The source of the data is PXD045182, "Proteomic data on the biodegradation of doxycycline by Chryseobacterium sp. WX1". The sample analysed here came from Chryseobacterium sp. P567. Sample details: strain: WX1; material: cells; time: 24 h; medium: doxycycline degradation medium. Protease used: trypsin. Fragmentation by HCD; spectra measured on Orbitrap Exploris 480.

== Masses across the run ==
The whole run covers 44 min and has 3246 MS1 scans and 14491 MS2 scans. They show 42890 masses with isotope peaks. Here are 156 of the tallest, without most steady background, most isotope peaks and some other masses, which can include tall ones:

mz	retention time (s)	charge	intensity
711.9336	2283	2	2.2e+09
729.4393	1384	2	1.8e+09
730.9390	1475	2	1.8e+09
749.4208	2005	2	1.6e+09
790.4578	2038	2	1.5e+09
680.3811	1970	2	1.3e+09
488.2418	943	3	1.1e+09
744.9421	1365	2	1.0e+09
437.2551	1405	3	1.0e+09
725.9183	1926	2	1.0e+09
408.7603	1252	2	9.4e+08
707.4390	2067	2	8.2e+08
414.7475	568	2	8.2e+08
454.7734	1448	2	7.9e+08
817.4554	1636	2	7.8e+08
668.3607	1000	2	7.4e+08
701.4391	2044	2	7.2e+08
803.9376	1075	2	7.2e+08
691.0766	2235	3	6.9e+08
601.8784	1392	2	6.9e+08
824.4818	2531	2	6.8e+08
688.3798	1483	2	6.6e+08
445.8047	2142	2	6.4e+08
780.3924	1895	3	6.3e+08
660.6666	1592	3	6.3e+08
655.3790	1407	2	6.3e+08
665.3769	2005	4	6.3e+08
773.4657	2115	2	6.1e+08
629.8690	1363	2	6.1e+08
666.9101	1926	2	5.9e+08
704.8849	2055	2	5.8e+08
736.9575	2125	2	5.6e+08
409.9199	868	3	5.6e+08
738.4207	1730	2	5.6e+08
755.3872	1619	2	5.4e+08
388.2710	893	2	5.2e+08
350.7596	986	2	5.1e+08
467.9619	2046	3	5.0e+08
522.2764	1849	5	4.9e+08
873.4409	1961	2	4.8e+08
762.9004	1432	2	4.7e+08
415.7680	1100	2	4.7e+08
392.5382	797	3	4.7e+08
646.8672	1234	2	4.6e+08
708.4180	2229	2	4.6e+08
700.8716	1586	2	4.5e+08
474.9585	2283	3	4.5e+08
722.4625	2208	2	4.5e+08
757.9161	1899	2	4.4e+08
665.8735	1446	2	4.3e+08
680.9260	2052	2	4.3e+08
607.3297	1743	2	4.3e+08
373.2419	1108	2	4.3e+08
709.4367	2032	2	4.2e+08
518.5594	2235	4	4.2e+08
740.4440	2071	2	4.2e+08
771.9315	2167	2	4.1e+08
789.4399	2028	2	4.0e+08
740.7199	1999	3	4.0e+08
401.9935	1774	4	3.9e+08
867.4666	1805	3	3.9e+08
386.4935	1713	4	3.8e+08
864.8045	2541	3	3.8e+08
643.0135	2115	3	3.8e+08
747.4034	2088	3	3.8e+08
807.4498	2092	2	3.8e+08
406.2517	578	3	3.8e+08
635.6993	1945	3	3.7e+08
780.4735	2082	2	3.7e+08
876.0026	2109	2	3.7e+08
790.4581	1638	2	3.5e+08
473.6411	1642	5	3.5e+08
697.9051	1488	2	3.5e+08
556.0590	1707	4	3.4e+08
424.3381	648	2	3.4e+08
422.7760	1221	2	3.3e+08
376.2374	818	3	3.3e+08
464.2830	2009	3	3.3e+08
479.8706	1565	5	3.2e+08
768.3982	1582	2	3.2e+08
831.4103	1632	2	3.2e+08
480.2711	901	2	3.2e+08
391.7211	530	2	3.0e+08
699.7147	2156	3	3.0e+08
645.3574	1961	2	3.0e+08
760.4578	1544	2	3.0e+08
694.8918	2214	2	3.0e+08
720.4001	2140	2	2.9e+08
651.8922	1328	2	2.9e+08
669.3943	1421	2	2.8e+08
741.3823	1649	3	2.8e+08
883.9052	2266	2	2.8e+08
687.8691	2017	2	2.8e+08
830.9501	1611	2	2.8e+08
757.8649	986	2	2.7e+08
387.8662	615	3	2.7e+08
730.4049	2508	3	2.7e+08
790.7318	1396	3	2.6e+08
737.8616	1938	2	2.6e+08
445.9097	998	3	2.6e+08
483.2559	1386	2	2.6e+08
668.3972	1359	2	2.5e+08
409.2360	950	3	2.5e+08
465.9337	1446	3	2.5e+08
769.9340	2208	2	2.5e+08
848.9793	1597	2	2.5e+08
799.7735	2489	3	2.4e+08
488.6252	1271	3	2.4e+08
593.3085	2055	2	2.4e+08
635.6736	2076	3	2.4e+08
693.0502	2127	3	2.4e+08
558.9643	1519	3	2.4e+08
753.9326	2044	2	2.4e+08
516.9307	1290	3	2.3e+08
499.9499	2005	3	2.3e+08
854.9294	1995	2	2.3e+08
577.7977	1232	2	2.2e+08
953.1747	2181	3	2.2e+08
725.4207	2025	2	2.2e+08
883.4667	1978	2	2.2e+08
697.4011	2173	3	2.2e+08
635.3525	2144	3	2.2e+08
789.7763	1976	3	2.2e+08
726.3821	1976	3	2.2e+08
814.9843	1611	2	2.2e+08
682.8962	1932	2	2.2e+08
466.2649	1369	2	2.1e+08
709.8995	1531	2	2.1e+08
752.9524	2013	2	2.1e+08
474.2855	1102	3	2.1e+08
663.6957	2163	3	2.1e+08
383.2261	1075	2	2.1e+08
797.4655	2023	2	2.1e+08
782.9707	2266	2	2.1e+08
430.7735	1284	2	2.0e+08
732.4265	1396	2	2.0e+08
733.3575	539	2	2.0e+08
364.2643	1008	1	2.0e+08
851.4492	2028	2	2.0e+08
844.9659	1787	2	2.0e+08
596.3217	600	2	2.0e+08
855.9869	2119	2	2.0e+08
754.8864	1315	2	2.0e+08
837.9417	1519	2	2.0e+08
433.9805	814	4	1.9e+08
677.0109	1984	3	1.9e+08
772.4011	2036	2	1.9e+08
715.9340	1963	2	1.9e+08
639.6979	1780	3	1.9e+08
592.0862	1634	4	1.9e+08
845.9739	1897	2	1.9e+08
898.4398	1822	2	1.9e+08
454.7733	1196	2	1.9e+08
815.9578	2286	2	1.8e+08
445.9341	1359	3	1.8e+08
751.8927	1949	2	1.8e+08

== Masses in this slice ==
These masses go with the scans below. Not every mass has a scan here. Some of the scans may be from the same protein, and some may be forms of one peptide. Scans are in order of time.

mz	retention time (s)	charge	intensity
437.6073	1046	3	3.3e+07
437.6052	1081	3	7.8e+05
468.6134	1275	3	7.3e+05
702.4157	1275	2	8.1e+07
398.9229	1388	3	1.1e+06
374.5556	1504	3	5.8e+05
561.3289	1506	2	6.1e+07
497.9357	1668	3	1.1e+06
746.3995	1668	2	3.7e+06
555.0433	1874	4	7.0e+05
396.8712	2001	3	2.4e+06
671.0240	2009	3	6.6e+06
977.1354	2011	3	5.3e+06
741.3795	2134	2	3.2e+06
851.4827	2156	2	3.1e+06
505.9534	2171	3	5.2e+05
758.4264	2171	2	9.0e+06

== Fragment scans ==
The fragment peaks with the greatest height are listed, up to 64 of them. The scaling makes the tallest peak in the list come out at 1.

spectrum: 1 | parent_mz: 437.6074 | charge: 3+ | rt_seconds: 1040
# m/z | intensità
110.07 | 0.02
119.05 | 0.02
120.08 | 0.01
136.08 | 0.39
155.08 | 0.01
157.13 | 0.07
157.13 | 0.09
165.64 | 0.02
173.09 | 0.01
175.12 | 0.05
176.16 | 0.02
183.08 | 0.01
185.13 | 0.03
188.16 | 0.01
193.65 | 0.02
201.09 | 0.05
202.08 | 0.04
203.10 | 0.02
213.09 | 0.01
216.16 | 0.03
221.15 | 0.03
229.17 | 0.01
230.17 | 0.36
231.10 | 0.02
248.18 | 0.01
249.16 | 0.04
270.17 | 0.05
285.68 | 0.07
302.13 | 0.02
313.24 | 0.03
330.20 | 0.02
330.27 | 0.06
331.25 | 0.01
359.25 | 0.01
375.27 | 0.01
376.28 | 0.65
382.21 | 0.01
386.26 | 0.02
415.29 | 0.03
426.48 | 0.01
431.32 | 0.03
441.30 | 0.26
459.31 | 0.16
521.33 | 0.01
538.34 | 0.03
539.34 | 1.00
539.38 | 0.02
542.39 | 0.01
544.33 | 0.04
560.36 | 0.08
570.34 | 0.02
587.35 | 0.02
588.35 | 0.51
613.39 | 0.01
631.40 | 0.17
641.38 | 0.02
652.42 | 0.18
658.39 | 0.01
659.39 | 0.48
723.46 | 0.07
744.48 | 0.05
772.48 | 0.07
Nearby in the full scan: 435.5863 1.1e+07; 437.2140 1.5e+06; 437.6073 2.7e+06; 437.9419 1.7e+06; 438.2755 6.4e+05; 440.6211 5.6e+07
Fragment assignments: {"136.08": "imm. Y", "157.13": "int AL-CO", "173.09": "int EA-CO", "183.08": "int EA-H2O", "185.13": "int AL", "201.09": "int EA", "203.10": "int TE-CO", "213.09": "int TE-H2O", "221.15": "b2-H2O++", "230.17": "whole tag", "231.10": "int TE", "270.17": "y2++", "285.68": "b3-H2O++", "302.13": "int TEA", "330.20": "b4++", "330.27": "a1+", "359.25": "y1-NH3+", "376.28": "y1+", "431.32": "a2+", "441.30": "b2-H2O+", "459.31": "b2+", "521.33": "y2-H2O+", "539.34": "y2+", "560.36": "a3+", "570.34": "b3-H2O+", "588.35": "b3+", "631.40": "a4+", "641.38": "b4-H2O+", "652.42": "y3+", "659.39": "b4+", "723.46": "y4+", "744.48": "a5+", "772.48": "b5+"}
Interpretation: K(tmt)TEALYK(tmt), 0.75
Source protein: DNA-directed RNA polymerase subunit beta (rpoB, A0A411DI75, Chryseobacterium indologenes), if the peptide is right

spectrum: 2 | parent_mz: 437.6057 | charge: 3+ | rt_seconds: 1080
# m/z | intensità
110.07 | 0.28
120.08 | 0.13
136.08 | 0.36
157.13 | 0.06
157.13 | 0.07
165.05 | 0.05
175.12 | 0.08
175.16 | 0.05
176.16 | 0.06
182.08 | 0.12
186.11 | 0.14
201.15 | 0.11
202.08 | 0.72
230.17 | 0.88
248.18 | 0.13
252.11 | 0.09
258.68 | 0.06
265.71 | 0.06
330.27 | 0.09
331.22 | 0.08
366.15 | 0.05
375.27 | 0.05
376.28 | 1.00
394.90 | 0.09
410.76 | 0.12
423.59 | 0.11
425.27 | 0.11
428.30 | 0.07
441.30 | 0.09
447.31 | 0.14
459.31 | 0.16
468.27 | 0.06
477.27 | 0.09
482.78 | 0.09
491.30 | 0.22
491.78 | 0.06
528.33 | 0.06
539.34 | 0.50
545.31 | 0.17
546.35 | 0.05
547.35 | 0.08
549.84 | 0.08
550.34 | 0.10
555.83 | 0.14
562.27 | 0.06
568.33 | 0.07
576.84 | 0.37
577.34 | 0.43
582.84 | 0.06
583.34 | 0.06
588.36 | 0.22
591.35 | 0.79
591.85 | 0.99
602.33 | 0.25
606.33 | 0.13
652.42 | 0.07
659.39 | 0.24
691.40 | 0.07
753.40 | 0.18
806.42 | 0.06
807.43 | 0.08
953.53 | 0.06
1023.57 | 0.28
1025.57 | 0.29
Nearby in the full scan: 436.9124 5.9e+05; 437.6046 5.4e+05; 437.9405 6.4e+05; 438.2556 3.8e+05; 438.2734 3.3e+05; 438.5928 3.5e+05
Fragment assignments: {"136.08": "imm. Y", "230.17": "whole tag", "330.27": "a1+", "376.28": "y1+", "441.30": "b2-H2O+", "459.31": "b2+", "468.27": "b6++", "477.27": "y6++", "539.34": "y2+", "588.36": "b3+", "652.42": "y3+", "659.39": "b4+"}
Interpretation: K(tmt)TEALYK(tmt), 0.85
Source protein: DNA-directed RNA polymerase subunit beta (rpoB, A0A411DI75, Chryseobacterium indologenes)

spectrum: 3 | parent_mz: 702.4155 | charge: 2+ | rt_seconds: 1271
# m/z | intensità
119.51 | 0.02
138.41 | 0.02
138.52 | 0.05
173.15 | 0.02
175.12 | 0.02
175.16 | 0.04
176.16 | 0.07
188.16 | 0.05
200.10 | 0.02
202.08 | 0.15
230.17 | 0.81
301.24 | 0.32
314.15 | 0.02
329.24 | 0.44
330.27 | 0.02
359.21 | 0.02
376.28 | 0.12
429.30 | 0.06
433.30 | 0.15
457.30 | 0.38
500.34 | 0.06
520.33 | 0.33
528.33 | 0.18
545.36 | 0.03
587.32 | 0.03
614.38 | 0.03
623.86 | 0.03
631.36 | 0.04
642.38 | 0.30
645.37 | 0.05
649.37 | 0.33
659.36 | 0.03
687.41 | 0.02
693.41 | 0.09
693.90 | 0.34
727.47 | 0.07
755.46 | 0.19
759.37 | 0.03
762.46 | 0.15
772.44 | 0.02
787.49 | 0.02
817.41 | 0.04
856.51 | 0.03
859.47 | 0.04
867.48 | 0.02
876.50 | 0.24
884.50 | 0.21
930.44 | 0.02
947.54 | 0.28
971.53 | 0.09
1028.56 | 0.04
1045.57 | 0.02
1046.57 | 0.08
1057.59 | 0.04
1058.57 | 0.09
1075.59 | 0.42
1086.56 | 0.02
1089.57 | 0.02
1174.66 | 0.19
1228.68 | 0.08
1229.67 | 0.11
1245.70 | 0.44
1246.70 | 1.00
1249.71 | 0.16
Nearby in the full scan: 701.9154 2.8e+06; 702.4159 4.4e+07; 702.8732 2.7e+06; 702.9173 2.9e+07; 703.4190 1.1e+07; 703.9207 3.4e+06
Fragment assignments: {"200.10": "int QA", "230.17": "whole tag", "301.24": "a1+", "314.15": "int QAN", "329.24": "b1+", "376.28": "y1+", "429.30": "a2+", "433.30": "y2+", "457.30": "b2+", "500.34": "a3+", "520.33": "y3+", "528.33": "b3+", "614.38": "a4+", "631.36": "y4-H2O+", "642.38": "b4+", "649.37": "y4+", "693.41": "parent-H2O++", "693.90": "parent-NH3++", "727.47": "a5+", "755.46": "b5+", "762.46": "y5+", "856.51": "a6+", "859.47": "y6-NH3+", "867.48": "b6-NH3+", "876.50": "y6+", "884.50": "b6+", "947.54": "y7+", "971.53": "b7+", "1028.56": "b8+", "1057.59": "y8-H2O+", "1058.57": "y8-NH3+", "1075.59": "y8+"}
Interpretation: (tmt)-VQANIESGK(tmt), 0.99
Source protein: Small ribosomal subunit protein uS19 (rpsS, A0A0N0IVC5, Chryseobacterium indologenes)

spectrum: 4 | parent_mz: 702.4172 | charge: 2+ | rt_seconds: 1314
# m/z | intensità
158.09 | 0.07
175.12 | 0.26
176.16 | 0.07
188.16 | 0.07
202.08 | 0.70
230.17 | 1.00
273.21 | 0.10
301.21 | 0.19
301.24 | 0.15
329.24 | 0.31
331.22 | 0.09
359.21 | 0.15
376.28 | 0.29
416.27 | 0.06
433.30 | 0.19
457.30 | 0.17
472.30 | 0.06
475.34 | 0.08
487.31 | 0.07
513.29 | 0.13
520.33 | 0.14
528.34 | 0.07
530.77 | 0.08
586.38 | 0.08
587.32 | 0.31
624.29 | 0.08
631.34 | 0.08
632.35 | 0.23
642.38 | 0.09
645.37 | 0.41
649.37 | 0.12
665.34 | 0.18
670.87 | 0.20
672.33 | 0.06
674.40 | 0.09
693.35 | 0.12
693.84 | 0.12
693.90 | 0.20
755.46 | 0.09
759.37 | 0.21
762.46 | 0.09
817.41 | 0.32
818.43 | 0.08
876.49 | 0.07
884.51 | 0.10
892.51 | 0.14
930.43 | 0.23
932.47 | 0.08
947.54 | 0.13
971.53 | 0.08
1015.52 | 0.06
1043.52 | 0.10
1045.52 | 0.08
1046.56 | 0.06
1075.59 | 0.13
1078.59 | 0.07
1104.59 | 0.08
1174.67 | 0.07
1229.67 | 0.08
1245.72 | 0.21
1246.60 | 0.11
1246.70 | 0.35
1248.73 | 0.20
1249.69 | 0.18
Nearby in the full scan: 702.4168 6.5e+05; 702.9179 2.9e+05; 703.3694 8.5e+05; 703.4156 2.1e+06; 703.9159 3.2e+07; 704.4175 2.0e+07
The same precursor as scan 3. Shared peaks include scan 3's y1+, y2+, y3+, y4+, y5+, y6+, y7+ and y8+.
Fragment assignments: {"230.17": "whole tag", "301.24": "a1+", "329.24": "b1+", "376.28": "y1+", "416.27": "y2-NH3+", "433.30": "y2+", "457.30": "b2+", "520.33": "y3+", "528.34": "b3+", "632.35": "y4-NH3+", "642.38": "b4+", "649.37": "y4+", "693.90": "parent-NH3++", "755.46": "b5+", "762.46": "y5+", "876.49": "y6+", "884.51": "b6+", "947.54": "y7+", "971.53": "b7+", "1075.59": "y8+"}
Interpretation: (tmt)-VQANIESGK(tmt), 0.99
Source protein: Small ribosomal subunit protein uS19 (rpsS, A0A0N0IVC5, Chryseobacterium indologenes)

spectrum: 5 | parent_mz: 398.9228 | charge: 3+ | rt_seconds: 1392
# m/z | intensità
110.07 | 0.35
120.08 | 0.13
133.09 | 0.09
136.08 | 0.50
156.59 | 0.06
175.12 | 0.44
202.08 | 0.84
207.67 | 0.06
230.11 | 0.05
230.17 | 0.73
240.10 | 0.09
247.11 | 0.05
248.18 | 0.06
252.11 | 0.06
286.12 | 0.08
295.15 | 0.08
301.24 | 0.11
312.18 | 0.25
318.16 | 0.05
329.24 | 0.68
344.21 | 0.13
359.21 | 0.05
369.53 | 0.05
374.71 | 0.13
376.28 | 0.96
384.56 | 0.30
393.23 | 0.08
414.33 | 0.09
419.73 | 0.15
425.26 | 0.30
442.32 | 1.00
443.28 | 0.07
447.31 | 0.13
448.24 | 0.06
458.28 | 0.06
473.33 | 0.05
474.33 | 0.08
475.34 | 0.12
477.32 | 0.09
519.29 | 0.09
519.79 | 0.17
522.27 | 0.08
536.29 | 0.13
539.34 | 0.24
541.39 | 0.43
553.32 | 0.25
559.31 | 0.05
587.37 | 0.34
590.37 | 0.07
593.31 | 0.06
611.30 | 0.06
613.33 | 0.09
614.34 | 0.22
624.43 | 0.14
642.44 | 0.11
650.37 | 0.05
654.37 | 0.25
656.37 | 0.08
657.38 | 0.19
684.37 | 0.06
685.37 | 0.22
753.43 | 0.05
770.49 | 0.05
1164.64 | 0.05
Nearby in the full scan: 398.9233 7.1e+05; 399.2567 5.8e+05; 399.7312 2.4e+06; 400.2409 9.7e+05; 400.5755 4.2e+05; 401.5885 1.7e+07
Fragment assignments: {"110.07": "imm. H", "156.59": "y2++", "175.12": "y1+", "230.17": "whole tag", "295.15": "y2-NH3+", "301.24": "a1+", "312.18": "y2+", "329.24": "b1+", "414.33": "a2+", "425.26": "y3+", "442.32": "b2+", "536.29": "y4-NH3+", "541.39": "b3+", "553.32": "y4+", "624.43": "b4-H2O+", "642.44": "b4+", "654.37": "y5+", "753.43": "y6+", "770.49": "b5+"}
Interpretation: (tmt)-VIVTQLHR, 0.99
Source protein: DNA-directed RNA polymerase subunit beta (rpoB, A0A411DI75, Chryseobacterium indologenes)

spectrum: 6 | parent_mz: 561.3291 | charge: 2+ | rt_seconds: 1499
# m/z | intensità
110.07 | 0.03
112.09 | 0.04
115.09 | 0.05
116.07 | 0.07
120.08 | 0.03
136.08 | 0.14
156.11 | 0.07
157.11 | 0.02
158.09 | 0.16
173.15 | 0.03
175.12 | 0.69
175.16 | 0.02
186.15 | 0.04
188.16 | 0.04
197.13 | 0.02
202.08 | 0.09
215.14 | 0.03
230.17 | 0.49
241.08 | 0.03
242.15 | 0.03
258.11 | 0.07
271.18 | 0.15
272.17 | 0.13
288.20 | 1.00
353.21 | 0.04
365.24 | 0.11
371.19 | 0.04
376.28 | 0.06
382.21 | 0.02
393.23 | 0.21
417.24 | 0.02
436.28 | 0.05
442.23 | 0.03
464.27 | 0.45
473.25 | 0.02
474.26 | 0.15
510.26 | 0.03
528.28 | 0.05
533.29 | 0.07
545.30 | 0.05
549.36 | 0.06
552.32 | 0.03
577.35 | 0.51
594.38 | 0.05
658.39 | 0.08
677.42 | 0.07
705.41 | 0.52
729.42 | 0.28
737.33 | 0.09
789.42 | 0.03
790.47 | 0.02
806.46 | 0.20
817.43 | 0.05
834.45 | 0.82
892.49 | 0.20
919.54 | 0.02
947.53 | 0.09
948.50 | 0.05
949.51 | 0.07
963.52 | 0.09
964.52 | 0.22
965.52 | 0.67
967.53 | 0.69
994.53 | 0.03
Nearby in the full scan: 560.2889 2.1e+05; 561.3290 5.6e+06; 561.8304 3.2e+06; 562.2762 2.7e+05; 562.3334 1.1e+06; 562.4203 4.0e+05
Fragment assignments: {"112.09": "imm. R-NH3", "136.08": "imm. Y", "157.11": "y1-H2O+", "158.09": "y1-NH3+", "175.12": "y1+", "230.17": "whole tag", "242.15": "int IQ", "258.11": "int QE", "271.18": "y2-NH3+", "288.20": "y2+", "365.24": "a1+", "371.19": "int IQE", "393.23": "b1+", "417.24": "y3+", "436.28": "a2+", "442.23": "int AIQE", "464.27": "b2+", "528.28": "y4-NH3+", "545.30": "y4+", "549.36": "a3+", "552.32": "parent-H2O++", "577.35": "b3+", "658.39": "y5+", "677.42": "a4+", "705.41": "b4+", "729.42": "y6+", "806.46": "a5+", "817.43": "b5-NH3+", "834.45": "b5+", "919.54": "a6+", "947.53": "b6+"}
Interpretation: (tmt)-YAIQEIR, 0.90; (tmt)-YAIQELR, 0.10
I/L variants: identical fragment masses.
Source protein: succinate dehydrogenase (EU348_04610, A0A411DJG2, Chryseobacterium indologenes)

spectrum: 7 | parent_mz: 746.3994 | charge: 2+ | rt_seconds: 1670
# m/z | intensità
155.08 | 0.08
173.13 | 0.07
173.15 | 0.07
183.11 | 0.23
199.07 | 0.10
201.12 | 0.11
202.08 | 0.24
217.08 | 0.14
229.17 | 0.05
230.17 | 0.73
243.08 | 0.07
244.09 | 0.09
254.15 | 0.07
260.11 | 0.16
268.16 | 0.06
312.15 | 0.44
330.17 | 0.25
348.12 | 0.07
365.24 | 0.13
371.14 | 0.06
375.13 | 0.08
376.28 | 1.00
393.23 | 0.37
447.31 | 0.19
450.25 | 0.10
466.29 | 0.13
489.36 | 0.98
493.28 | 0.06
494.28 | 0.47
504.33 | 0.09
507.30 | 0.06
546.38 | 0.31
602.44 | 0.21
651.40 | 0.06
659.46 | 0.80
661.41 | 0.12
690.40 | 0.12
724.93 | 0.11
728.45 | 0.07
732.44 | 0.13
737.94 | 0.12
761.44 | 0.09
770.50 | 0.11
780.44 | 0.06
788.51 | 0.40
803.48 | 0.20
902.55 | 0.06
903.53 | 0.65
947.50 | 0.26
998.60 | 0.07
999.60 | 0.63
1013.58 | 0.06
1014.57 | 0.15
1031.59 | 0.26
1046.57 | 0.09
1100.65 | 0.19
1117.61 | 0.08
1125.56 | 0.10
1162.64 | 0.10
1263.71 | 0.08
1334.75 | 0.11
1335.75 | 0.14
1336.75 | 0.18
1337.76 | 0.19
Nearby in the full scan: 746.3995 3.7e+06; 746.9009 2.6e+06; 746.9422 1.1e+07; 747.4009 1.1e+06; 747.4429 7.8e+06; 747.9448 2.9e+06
Fragment assignments: {"173.13": "a2+", "183.11": "b2-H2O+", "199.07": "int SE-H2O", "201.12": "b2+", "217.08": "int SE", "230.17": "whole tag", "244.09": "int QD", "260.11": "int MQ", "312.15": "b3-H2O+", "330.17": "b3+", "348.12": "int SEM", "375.13": "int MQD", "376.28": "y1+", "489.36": "y2+", "507.30": "y7-H2O++", "602.44": "y3+", "659.46": "y4+", "770.50": "y5-H2O+", "788.51": "y5+", "903.53": "y6+", "1013.58": "y7-H2O+", "1014.57": "y7-NH3+", "1031.59": "y7+", "1162.64": "y8+"}
Interpretation: LSEMQDEGILK(tmt), 0.99
Source protein: Acyl-CoA dehydrogenase (EU348_13355, A0A411DP89, Chryseobacterium indologenes)

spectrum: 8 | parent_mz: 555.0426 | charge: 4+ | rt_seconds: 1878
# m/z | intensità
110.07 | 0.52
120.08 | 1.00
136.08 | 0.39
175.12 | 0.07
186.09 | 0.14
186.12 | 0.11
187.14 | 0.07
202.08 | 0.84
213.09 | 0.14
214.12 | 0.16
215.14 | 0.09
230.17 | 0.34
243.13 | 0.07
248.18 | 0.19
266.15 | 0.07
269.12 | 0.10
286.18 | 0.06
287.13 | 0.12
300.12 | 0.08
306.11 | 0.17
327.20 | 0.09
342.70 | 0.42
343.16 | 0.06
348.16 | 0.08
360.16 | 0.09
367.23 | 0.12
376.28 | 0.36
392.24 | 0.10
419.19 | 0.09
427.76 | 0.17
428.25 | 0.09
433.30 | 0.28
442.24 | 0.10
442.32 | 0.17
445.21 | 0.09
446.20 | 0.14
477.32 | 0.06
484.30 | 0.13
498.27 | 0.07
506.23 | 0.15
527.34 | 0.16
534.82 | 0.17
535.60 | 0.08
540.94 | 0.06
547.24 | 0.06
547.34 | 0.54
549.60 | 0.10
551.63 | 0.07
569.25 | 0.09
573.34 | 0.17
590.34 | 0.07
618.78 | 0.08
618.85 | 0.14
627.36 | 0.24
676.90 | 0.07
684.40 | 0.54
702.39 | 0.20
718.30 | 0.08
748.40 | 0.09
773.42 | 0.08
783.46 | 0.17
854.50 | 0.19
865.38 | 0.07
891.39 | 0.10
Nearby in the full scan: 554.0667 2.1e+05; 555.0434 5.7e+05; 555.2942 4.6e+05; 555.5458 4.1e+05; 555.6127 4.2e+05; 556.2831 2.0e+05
Fragment assignments: {"110.07": "imm. H", "120.08": "imm. F", "186.09": "int GQ", "187.14": "int TI-CO", "213.09": "int PD", "215.14": "int TI", "230.17": "whole tag", "269.12": "int GQT-H2O", "286.18": "int TIA", "287.13": "int GQT", "300.12": "int SPD", "306.11": "b3+", "342.70": "y4++", "348.16": "int SM(ox)I", "360.16": "int PDF", "376.28": "y1+", "392.24": "y5++", "419.19": "b4+", "427.76": "y6++", "433.30": "y2+", "445.21": "int M(ox)ISP", "484.30": "y7++", "506.23": "b5+", "534.82": "y8++", "547.34": "y3+", "590.34": "y9-NH3++", "627.36": "y10++", "676.90": "y11++", "684.40": "y4+", "718.30": "b7+", "783.46": "y5+", "854.50": "y6+", "865.38": "b8+"}
Interpretation: ASM(ox)ISPDFVGQTIAVHNGK(tmt), 0.99
Source protein: Small ribosomal subunit protein uS19 (rpsS, A0A0N0IVC5, Chryseobacterium indologenes)

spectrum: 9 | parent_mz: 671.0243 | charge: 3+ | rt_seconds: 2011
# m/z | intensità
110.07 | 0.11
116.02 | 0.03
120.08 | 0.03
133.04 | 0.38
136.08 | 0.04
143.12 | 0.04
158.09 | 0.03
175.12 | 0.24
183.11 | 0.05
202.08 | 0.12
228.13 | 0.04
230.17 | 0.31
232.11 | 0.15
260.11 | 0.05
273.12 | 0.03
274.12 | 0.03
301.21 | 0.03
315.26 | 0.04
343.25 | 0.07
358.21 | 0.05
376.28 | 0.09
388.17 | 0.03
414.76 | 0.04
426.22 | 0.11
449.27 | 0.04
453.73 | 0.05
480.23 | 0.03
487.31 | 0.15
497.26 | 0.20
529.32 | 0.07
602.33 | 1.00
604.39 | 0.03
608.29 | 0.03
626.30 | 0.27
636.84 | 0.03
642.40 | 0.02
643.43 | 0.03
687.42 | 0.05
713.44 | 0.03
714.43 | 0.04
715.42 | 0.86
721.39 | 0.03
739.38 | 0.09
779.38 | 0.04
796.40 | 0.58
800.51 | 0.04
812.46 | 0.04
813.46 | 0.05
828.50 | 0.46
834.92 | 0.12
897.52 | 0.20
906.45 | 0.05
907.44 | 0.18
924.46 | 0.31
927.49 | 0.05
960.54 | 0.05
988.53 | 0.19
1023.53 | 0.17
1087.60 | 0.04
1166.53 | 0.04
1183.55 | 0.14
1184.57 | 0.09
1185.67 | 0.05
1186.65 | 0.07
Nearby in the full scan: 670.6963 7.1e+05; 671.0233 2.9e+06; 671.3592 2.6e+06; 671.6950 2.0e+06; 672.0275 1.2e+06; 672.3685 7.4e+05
Fragment assignments: {"110.07": "imm. H", "133.04": "imm. C(cam)", "158.09": "y1-NH3+", "175.12": "y1+", "228.13": "int VQ", "230.17": "whole tag", "232.11": "int C(cam)V-CO", "260.11": "int C(cam)V", "274.12": "int IC(cam)", "388.17": "int C(cam)VQ", "426.22": "y4+", "453.73": "y9-H2O++", "480.23": "y5-NH3+", "487.31": "b3+", "497.26": "y5+", "602.33": "b4+", "608.29": "y6-H2O+", "626.30": "y6+", "687.42": "a5+", "715.42": "b5+", "739.38": "y7+", "779.38": "y8-NH3+", "796.40": "y8+", "800.51": "a6+", "828.50": "b6+", "906.45": "y9-H2O+", "907.44": "y9-NH3+", "924.46": "y9+", "960.54": "a7+", "988.53": "b7+", "1023.53": "y10+", "1087.60": "b8+"}
Interpretation: (tmt)-SGIDIIC(cam)VQGIEAGGHR, 0.99
Source protein: Propionate 3-nitronate monooxygenase (EU348_11615, A0A411DN52, Chryseobacterium indologenes)

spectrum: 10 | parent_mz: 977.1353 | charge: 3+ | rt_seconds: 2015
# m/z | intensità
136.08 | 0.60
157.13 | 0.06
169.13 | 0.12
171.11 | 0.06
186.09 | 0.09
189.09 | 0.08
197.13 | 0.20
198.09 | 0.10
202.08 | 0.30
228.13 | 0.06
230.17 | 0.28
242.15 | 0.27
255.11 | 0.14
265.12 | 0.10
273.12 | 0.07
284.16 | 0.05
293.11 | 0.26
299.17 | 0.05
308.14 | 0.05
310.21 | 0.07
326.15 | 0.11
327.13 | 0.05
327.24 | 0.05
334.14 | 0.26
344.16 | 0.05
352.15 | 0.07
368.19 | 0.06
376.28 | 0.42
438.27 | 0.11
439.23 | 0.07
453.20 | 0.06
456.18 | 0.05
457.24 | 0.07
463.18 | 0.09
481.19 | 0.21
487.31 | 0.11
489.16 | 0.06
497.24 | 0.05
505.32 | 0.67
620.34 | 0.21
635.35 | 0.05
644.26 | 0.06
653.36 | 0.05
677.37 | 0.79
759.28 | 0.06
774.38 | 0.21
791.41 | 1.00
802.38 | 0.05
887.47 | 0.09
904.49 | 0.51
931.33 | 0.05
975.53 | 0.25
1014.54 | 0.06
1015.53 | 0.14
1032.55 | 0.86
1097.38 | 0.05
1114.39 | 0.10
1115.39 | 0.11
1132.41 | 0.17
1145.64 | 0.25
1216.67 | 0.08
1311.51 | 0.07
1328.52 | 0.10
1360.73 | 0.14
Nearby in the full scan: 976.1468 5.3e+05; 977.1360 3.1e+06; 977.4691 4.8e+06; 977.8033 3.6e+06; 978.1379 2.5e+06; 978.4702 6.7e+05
Fragment assignments: none made
Interpretation: no reliable match

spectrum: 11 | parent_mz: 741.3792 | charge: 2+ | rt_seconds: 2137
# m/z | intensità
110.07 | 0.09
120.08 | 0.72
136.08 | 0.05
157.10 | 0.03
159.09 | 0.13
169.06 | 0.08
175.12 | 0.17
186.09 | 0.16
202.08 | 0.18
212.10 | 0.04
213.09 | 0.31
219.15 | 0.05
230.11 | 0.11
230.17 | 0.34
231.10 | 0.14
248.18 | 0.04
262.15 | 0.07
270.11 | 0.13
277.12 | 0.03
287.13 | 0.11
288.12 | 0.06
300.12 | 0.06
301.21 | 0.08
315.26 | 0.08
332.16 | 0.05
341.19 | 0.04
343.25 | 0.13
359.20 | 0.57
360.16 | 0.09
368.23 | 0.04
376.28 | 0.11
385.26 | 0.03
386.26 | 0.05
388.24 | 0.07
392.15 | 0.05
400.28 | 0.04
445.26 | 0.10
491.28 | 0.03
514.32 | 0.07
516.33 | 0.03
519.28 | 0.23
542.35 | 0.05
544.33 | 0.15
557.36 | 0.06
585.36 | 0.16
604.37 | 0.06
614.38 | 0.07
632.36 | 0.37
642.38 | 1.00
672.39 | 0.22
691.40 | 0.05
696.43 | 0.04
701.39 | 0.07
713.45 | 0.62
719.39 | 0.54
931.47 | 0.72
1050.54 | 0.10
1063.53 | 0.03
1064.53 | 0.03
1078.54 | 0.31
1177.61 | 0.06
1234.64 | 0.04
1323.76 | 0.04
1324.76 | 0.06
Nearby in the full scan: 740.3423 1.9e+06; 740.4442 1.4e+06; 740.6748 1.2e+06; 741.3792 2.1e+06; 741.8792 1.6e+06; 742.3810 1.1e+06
Fragment assignments: {"120.08": "imm. F", "230.11": "y2-H2O+", "230.17": "whole tag", "231.10": "y2-NH3+", "287.13": "y3-H2O+", "288.12": "y3-NH3+", "300.12": "int SPD", "301.21": "b1+", "360.16": "int PDF", "388.24": "b2+", "491.28": "a3+", "519.28": "b3+", "604.37": "a4+", "632.36": "b4+", "691.40": "a5+", "701.39": "b5-H2O+", "719.39": "b5+", "931.47": "b7+", "1050.54": "a8+", "1078.54": "b8+", "1177.61": "b9+", "1234.64": "b10+"}
Interpretation: (tmt)-ASMISPDFVGQT, 0.99
Source protein: Small ribosomal subunit protein uS19 (rpsS, A0A0N0IVC5, Chryseobacterium indologenes)

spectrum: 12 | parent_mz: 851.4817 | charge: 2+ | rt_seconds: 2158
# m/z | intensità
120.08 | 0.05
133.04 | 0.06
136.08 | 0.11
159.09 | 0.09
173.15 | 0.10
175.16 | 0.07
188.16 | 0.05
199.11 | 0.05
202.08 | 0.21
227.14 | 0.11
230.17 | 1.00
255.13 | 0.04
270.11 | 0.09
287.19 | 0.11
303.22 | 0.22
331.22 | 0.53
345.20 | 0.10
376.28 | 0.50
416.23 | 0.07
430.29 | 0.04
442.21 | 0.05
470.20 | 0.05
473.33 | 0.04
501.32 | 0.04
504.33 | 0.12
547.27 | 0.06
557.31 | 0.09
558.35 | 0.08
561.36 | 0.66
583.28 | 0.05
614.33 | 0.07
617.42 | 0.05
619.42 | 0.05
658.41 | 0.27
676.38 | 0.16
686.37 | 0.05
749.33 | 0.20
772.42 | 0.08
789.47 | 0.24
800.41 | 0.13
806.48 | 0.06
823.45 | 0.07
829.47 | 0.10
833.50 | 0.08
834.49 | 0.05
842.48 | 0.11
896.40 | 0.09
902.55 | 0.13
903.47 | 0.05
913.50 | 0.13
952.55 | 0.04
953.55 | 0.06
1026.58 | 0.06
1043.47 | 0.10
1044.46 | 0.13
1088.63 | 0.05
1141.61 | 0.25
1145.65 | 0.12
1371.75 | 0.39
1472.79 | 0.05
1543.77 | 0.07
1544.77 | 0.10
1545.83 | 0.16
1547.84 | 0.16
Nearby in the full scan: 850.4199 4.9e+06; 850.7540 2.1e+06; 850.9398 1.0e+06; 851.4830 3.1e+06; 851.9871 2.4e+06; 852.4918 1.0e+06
Fragment assignments: {"159.09": "imm. W", "230.17": "whole tag", "303.22": "a1+", "331.22": "b1+", "376.28": "y1+", "470.20": "int PEGW", "504.33": "y2+", "557.31": "b3+", "561.36": "y3+", "583.28": "int PEGWI", "614.33": "b4+", "676.38": "y4+", "686.37": "y10++", "772.42": "a5+", "789.47": "y5+", "800.41": "b5+", "842.48": "parent-H2O++", "902.55": "y6+", "913.50": "b6+", "1026.58": "b7+", "1088.63": "y7+", "1141.61": "b8+", "1145.65": "y8+", "1371.75": "y10+"}
Interpretation: (tmt)-TPEGWILN(deam)GQK(tmt), 0.99
Source protein: Acyl-CoA dehydrogenase (EU348_13355, A0A411DP89, Chryseobacterium indologenes)

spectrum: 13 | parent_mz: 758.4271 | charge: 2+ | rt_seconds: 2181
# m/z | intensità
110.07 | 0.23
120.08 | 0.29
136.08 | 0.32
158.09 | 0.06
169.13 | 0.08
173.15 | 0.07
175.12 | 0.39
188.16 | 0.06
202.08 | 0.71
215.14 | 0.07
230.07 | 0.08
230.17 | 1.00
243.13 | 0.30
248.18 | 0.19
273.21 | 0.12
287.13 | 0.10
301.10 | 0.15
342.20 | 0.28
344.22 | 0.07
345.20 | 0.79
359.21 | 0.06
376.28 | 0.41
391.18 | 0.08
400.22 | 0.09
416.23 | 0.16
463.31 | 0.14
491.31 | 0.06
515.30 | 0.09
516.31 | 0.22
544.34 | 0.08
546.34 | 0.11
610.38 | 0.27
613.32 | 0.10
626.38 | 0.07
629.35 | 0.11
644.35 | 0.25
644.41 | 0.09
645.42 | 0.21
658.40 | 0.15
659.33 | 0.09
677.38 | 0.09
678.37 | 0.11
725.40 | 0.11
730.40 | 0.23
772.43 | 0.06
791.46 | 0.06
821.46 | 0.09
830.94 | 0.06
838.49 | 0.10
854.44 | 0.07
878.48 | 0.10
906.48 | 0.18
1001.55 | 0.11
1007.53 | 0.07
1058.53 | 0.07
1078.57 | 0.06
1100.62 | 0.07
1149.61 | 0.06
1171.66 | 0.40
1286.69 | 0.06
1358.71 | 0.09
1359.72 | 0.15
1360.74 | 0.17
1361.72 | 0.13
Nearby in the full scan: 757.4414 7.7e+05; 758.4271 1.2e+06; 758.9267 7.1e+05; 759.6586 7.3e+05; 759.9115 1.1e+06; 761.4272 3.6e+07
Fragment assignments: {"120.08": "imm. F", "136.08": "imm. Y", "230.17": "whole tag", "345.20": "b1+", "376.28": "y1+", "416.23": "b2+", "463.31": "y2+", "515.30": "b3+", "610.38": "y3+", "678.37": "b4+", "725.40": "y4+", "791.46": "b5+", "821.46": "y5-NH3+", "838.49": "y5+", "878.48": "a6+", "906.48": "b6+", "1001.55": "y6+", "1100.62": "y7+", "1171.66": "y8+"}
Interpretation: (tmt)-N(deam)AVYLDFSK(tmt), 0.99
Source protein: succinate dehydrogenase (EU348_04610, A0A411DJG2, Chryseobacterium indologenes)

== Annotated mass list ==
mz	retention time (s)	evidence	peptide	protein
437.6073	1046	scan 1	K(tmt)TEALYK(tmt) (uncertain)	rpoB, if the peptide is right
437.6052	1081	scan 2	K(tmt)TEALYK(tmt)	rpoB
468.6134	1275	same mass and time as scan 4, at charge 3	(tmt)-VQANIESGK(tmt)	rpsS
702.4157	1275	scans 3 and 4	(tmt)-VQANIESGK(tmt)	rpsS
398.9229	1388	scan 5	(tmt)-VIVTQLHR	rpoB
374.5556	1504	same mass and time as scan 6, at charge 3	(tmt)-YAIQEIR	succinate dehydrogenase (A0A411DJG2)
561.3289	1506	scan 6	(tmt)-YAIQEIR	succinate dehydrogenase (A0A411DJG2)
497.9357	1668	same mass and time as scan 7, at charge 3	LSEMQDEGILK(tmt)	Acyl-CoA dehydrogenase (A0A411DP89)
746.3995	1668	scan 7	LSEMQDEGILK(tmt)	Acyl-CoA dehydrogenase (A0A411DP89)
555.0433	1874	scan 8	ASM(ox)ISPDFVGQTIAVHNGK(tmt)	rpsS
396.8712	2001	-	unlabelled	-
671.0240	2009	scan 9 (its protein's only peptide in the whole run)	(tmt)-SGIDIIC(cam)VQGIEAGGHR	Propionate 3-nitronate monooxygenase (A0A411DN52) (rests on one peptide)
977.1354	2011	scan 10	unlabelled	-
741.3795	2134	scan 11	(tmt)-ASMISPDFVGQT	rpsS
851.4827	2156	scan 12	(tmt)-TPEGWILN(deam)GQK(tmt)	Acyl-CoA dehydrogenase (A0A411DP89)
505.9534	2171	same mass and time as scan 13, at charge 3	(tmt)-N(deam)AVYLDFSK(tmt)	succinate dehydrogenase (A0A411DJG2)
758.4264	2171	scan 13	(tmt)-N(deam)AVYLDFSK(tmt)	succinate dehydrogenase (A0A411DJG2)

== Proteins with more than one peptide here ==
- Scans 2 and 5: 2 peptides of DNA-directed RNA polymerase subunit beta (rpoB, A0A411DI75, Chryseobacterium indologenes). These scans cover residues 50-56 and 146-153 of its 1273 residues. Scan 1 may belong here too.
- Scans 3, 4, 8 and 11: 3 peptides of Small ribosomal subunit protein uS19 (rpsS, A0A0N0IVC5, Chryseobacterium indologenes). These scans cover residues 19-27 and 37-55 of its 92 residues.
- Scans 6 and 13: 2 peptides of succinate dehydrogenase (EU348_04610, A0A411DJG2, Chryseobacterium indologenes). These scans cover residues 352-360 and 525-531 of its 638 residues.
- Scans 7 and 12: 2 peptides of Acyl-CoA dehydrogenase (EU348_13355, A0A411DP89, Chryseobacterium indologenes). These scans cover residues 216-226 and 370-380 of its 452 residues.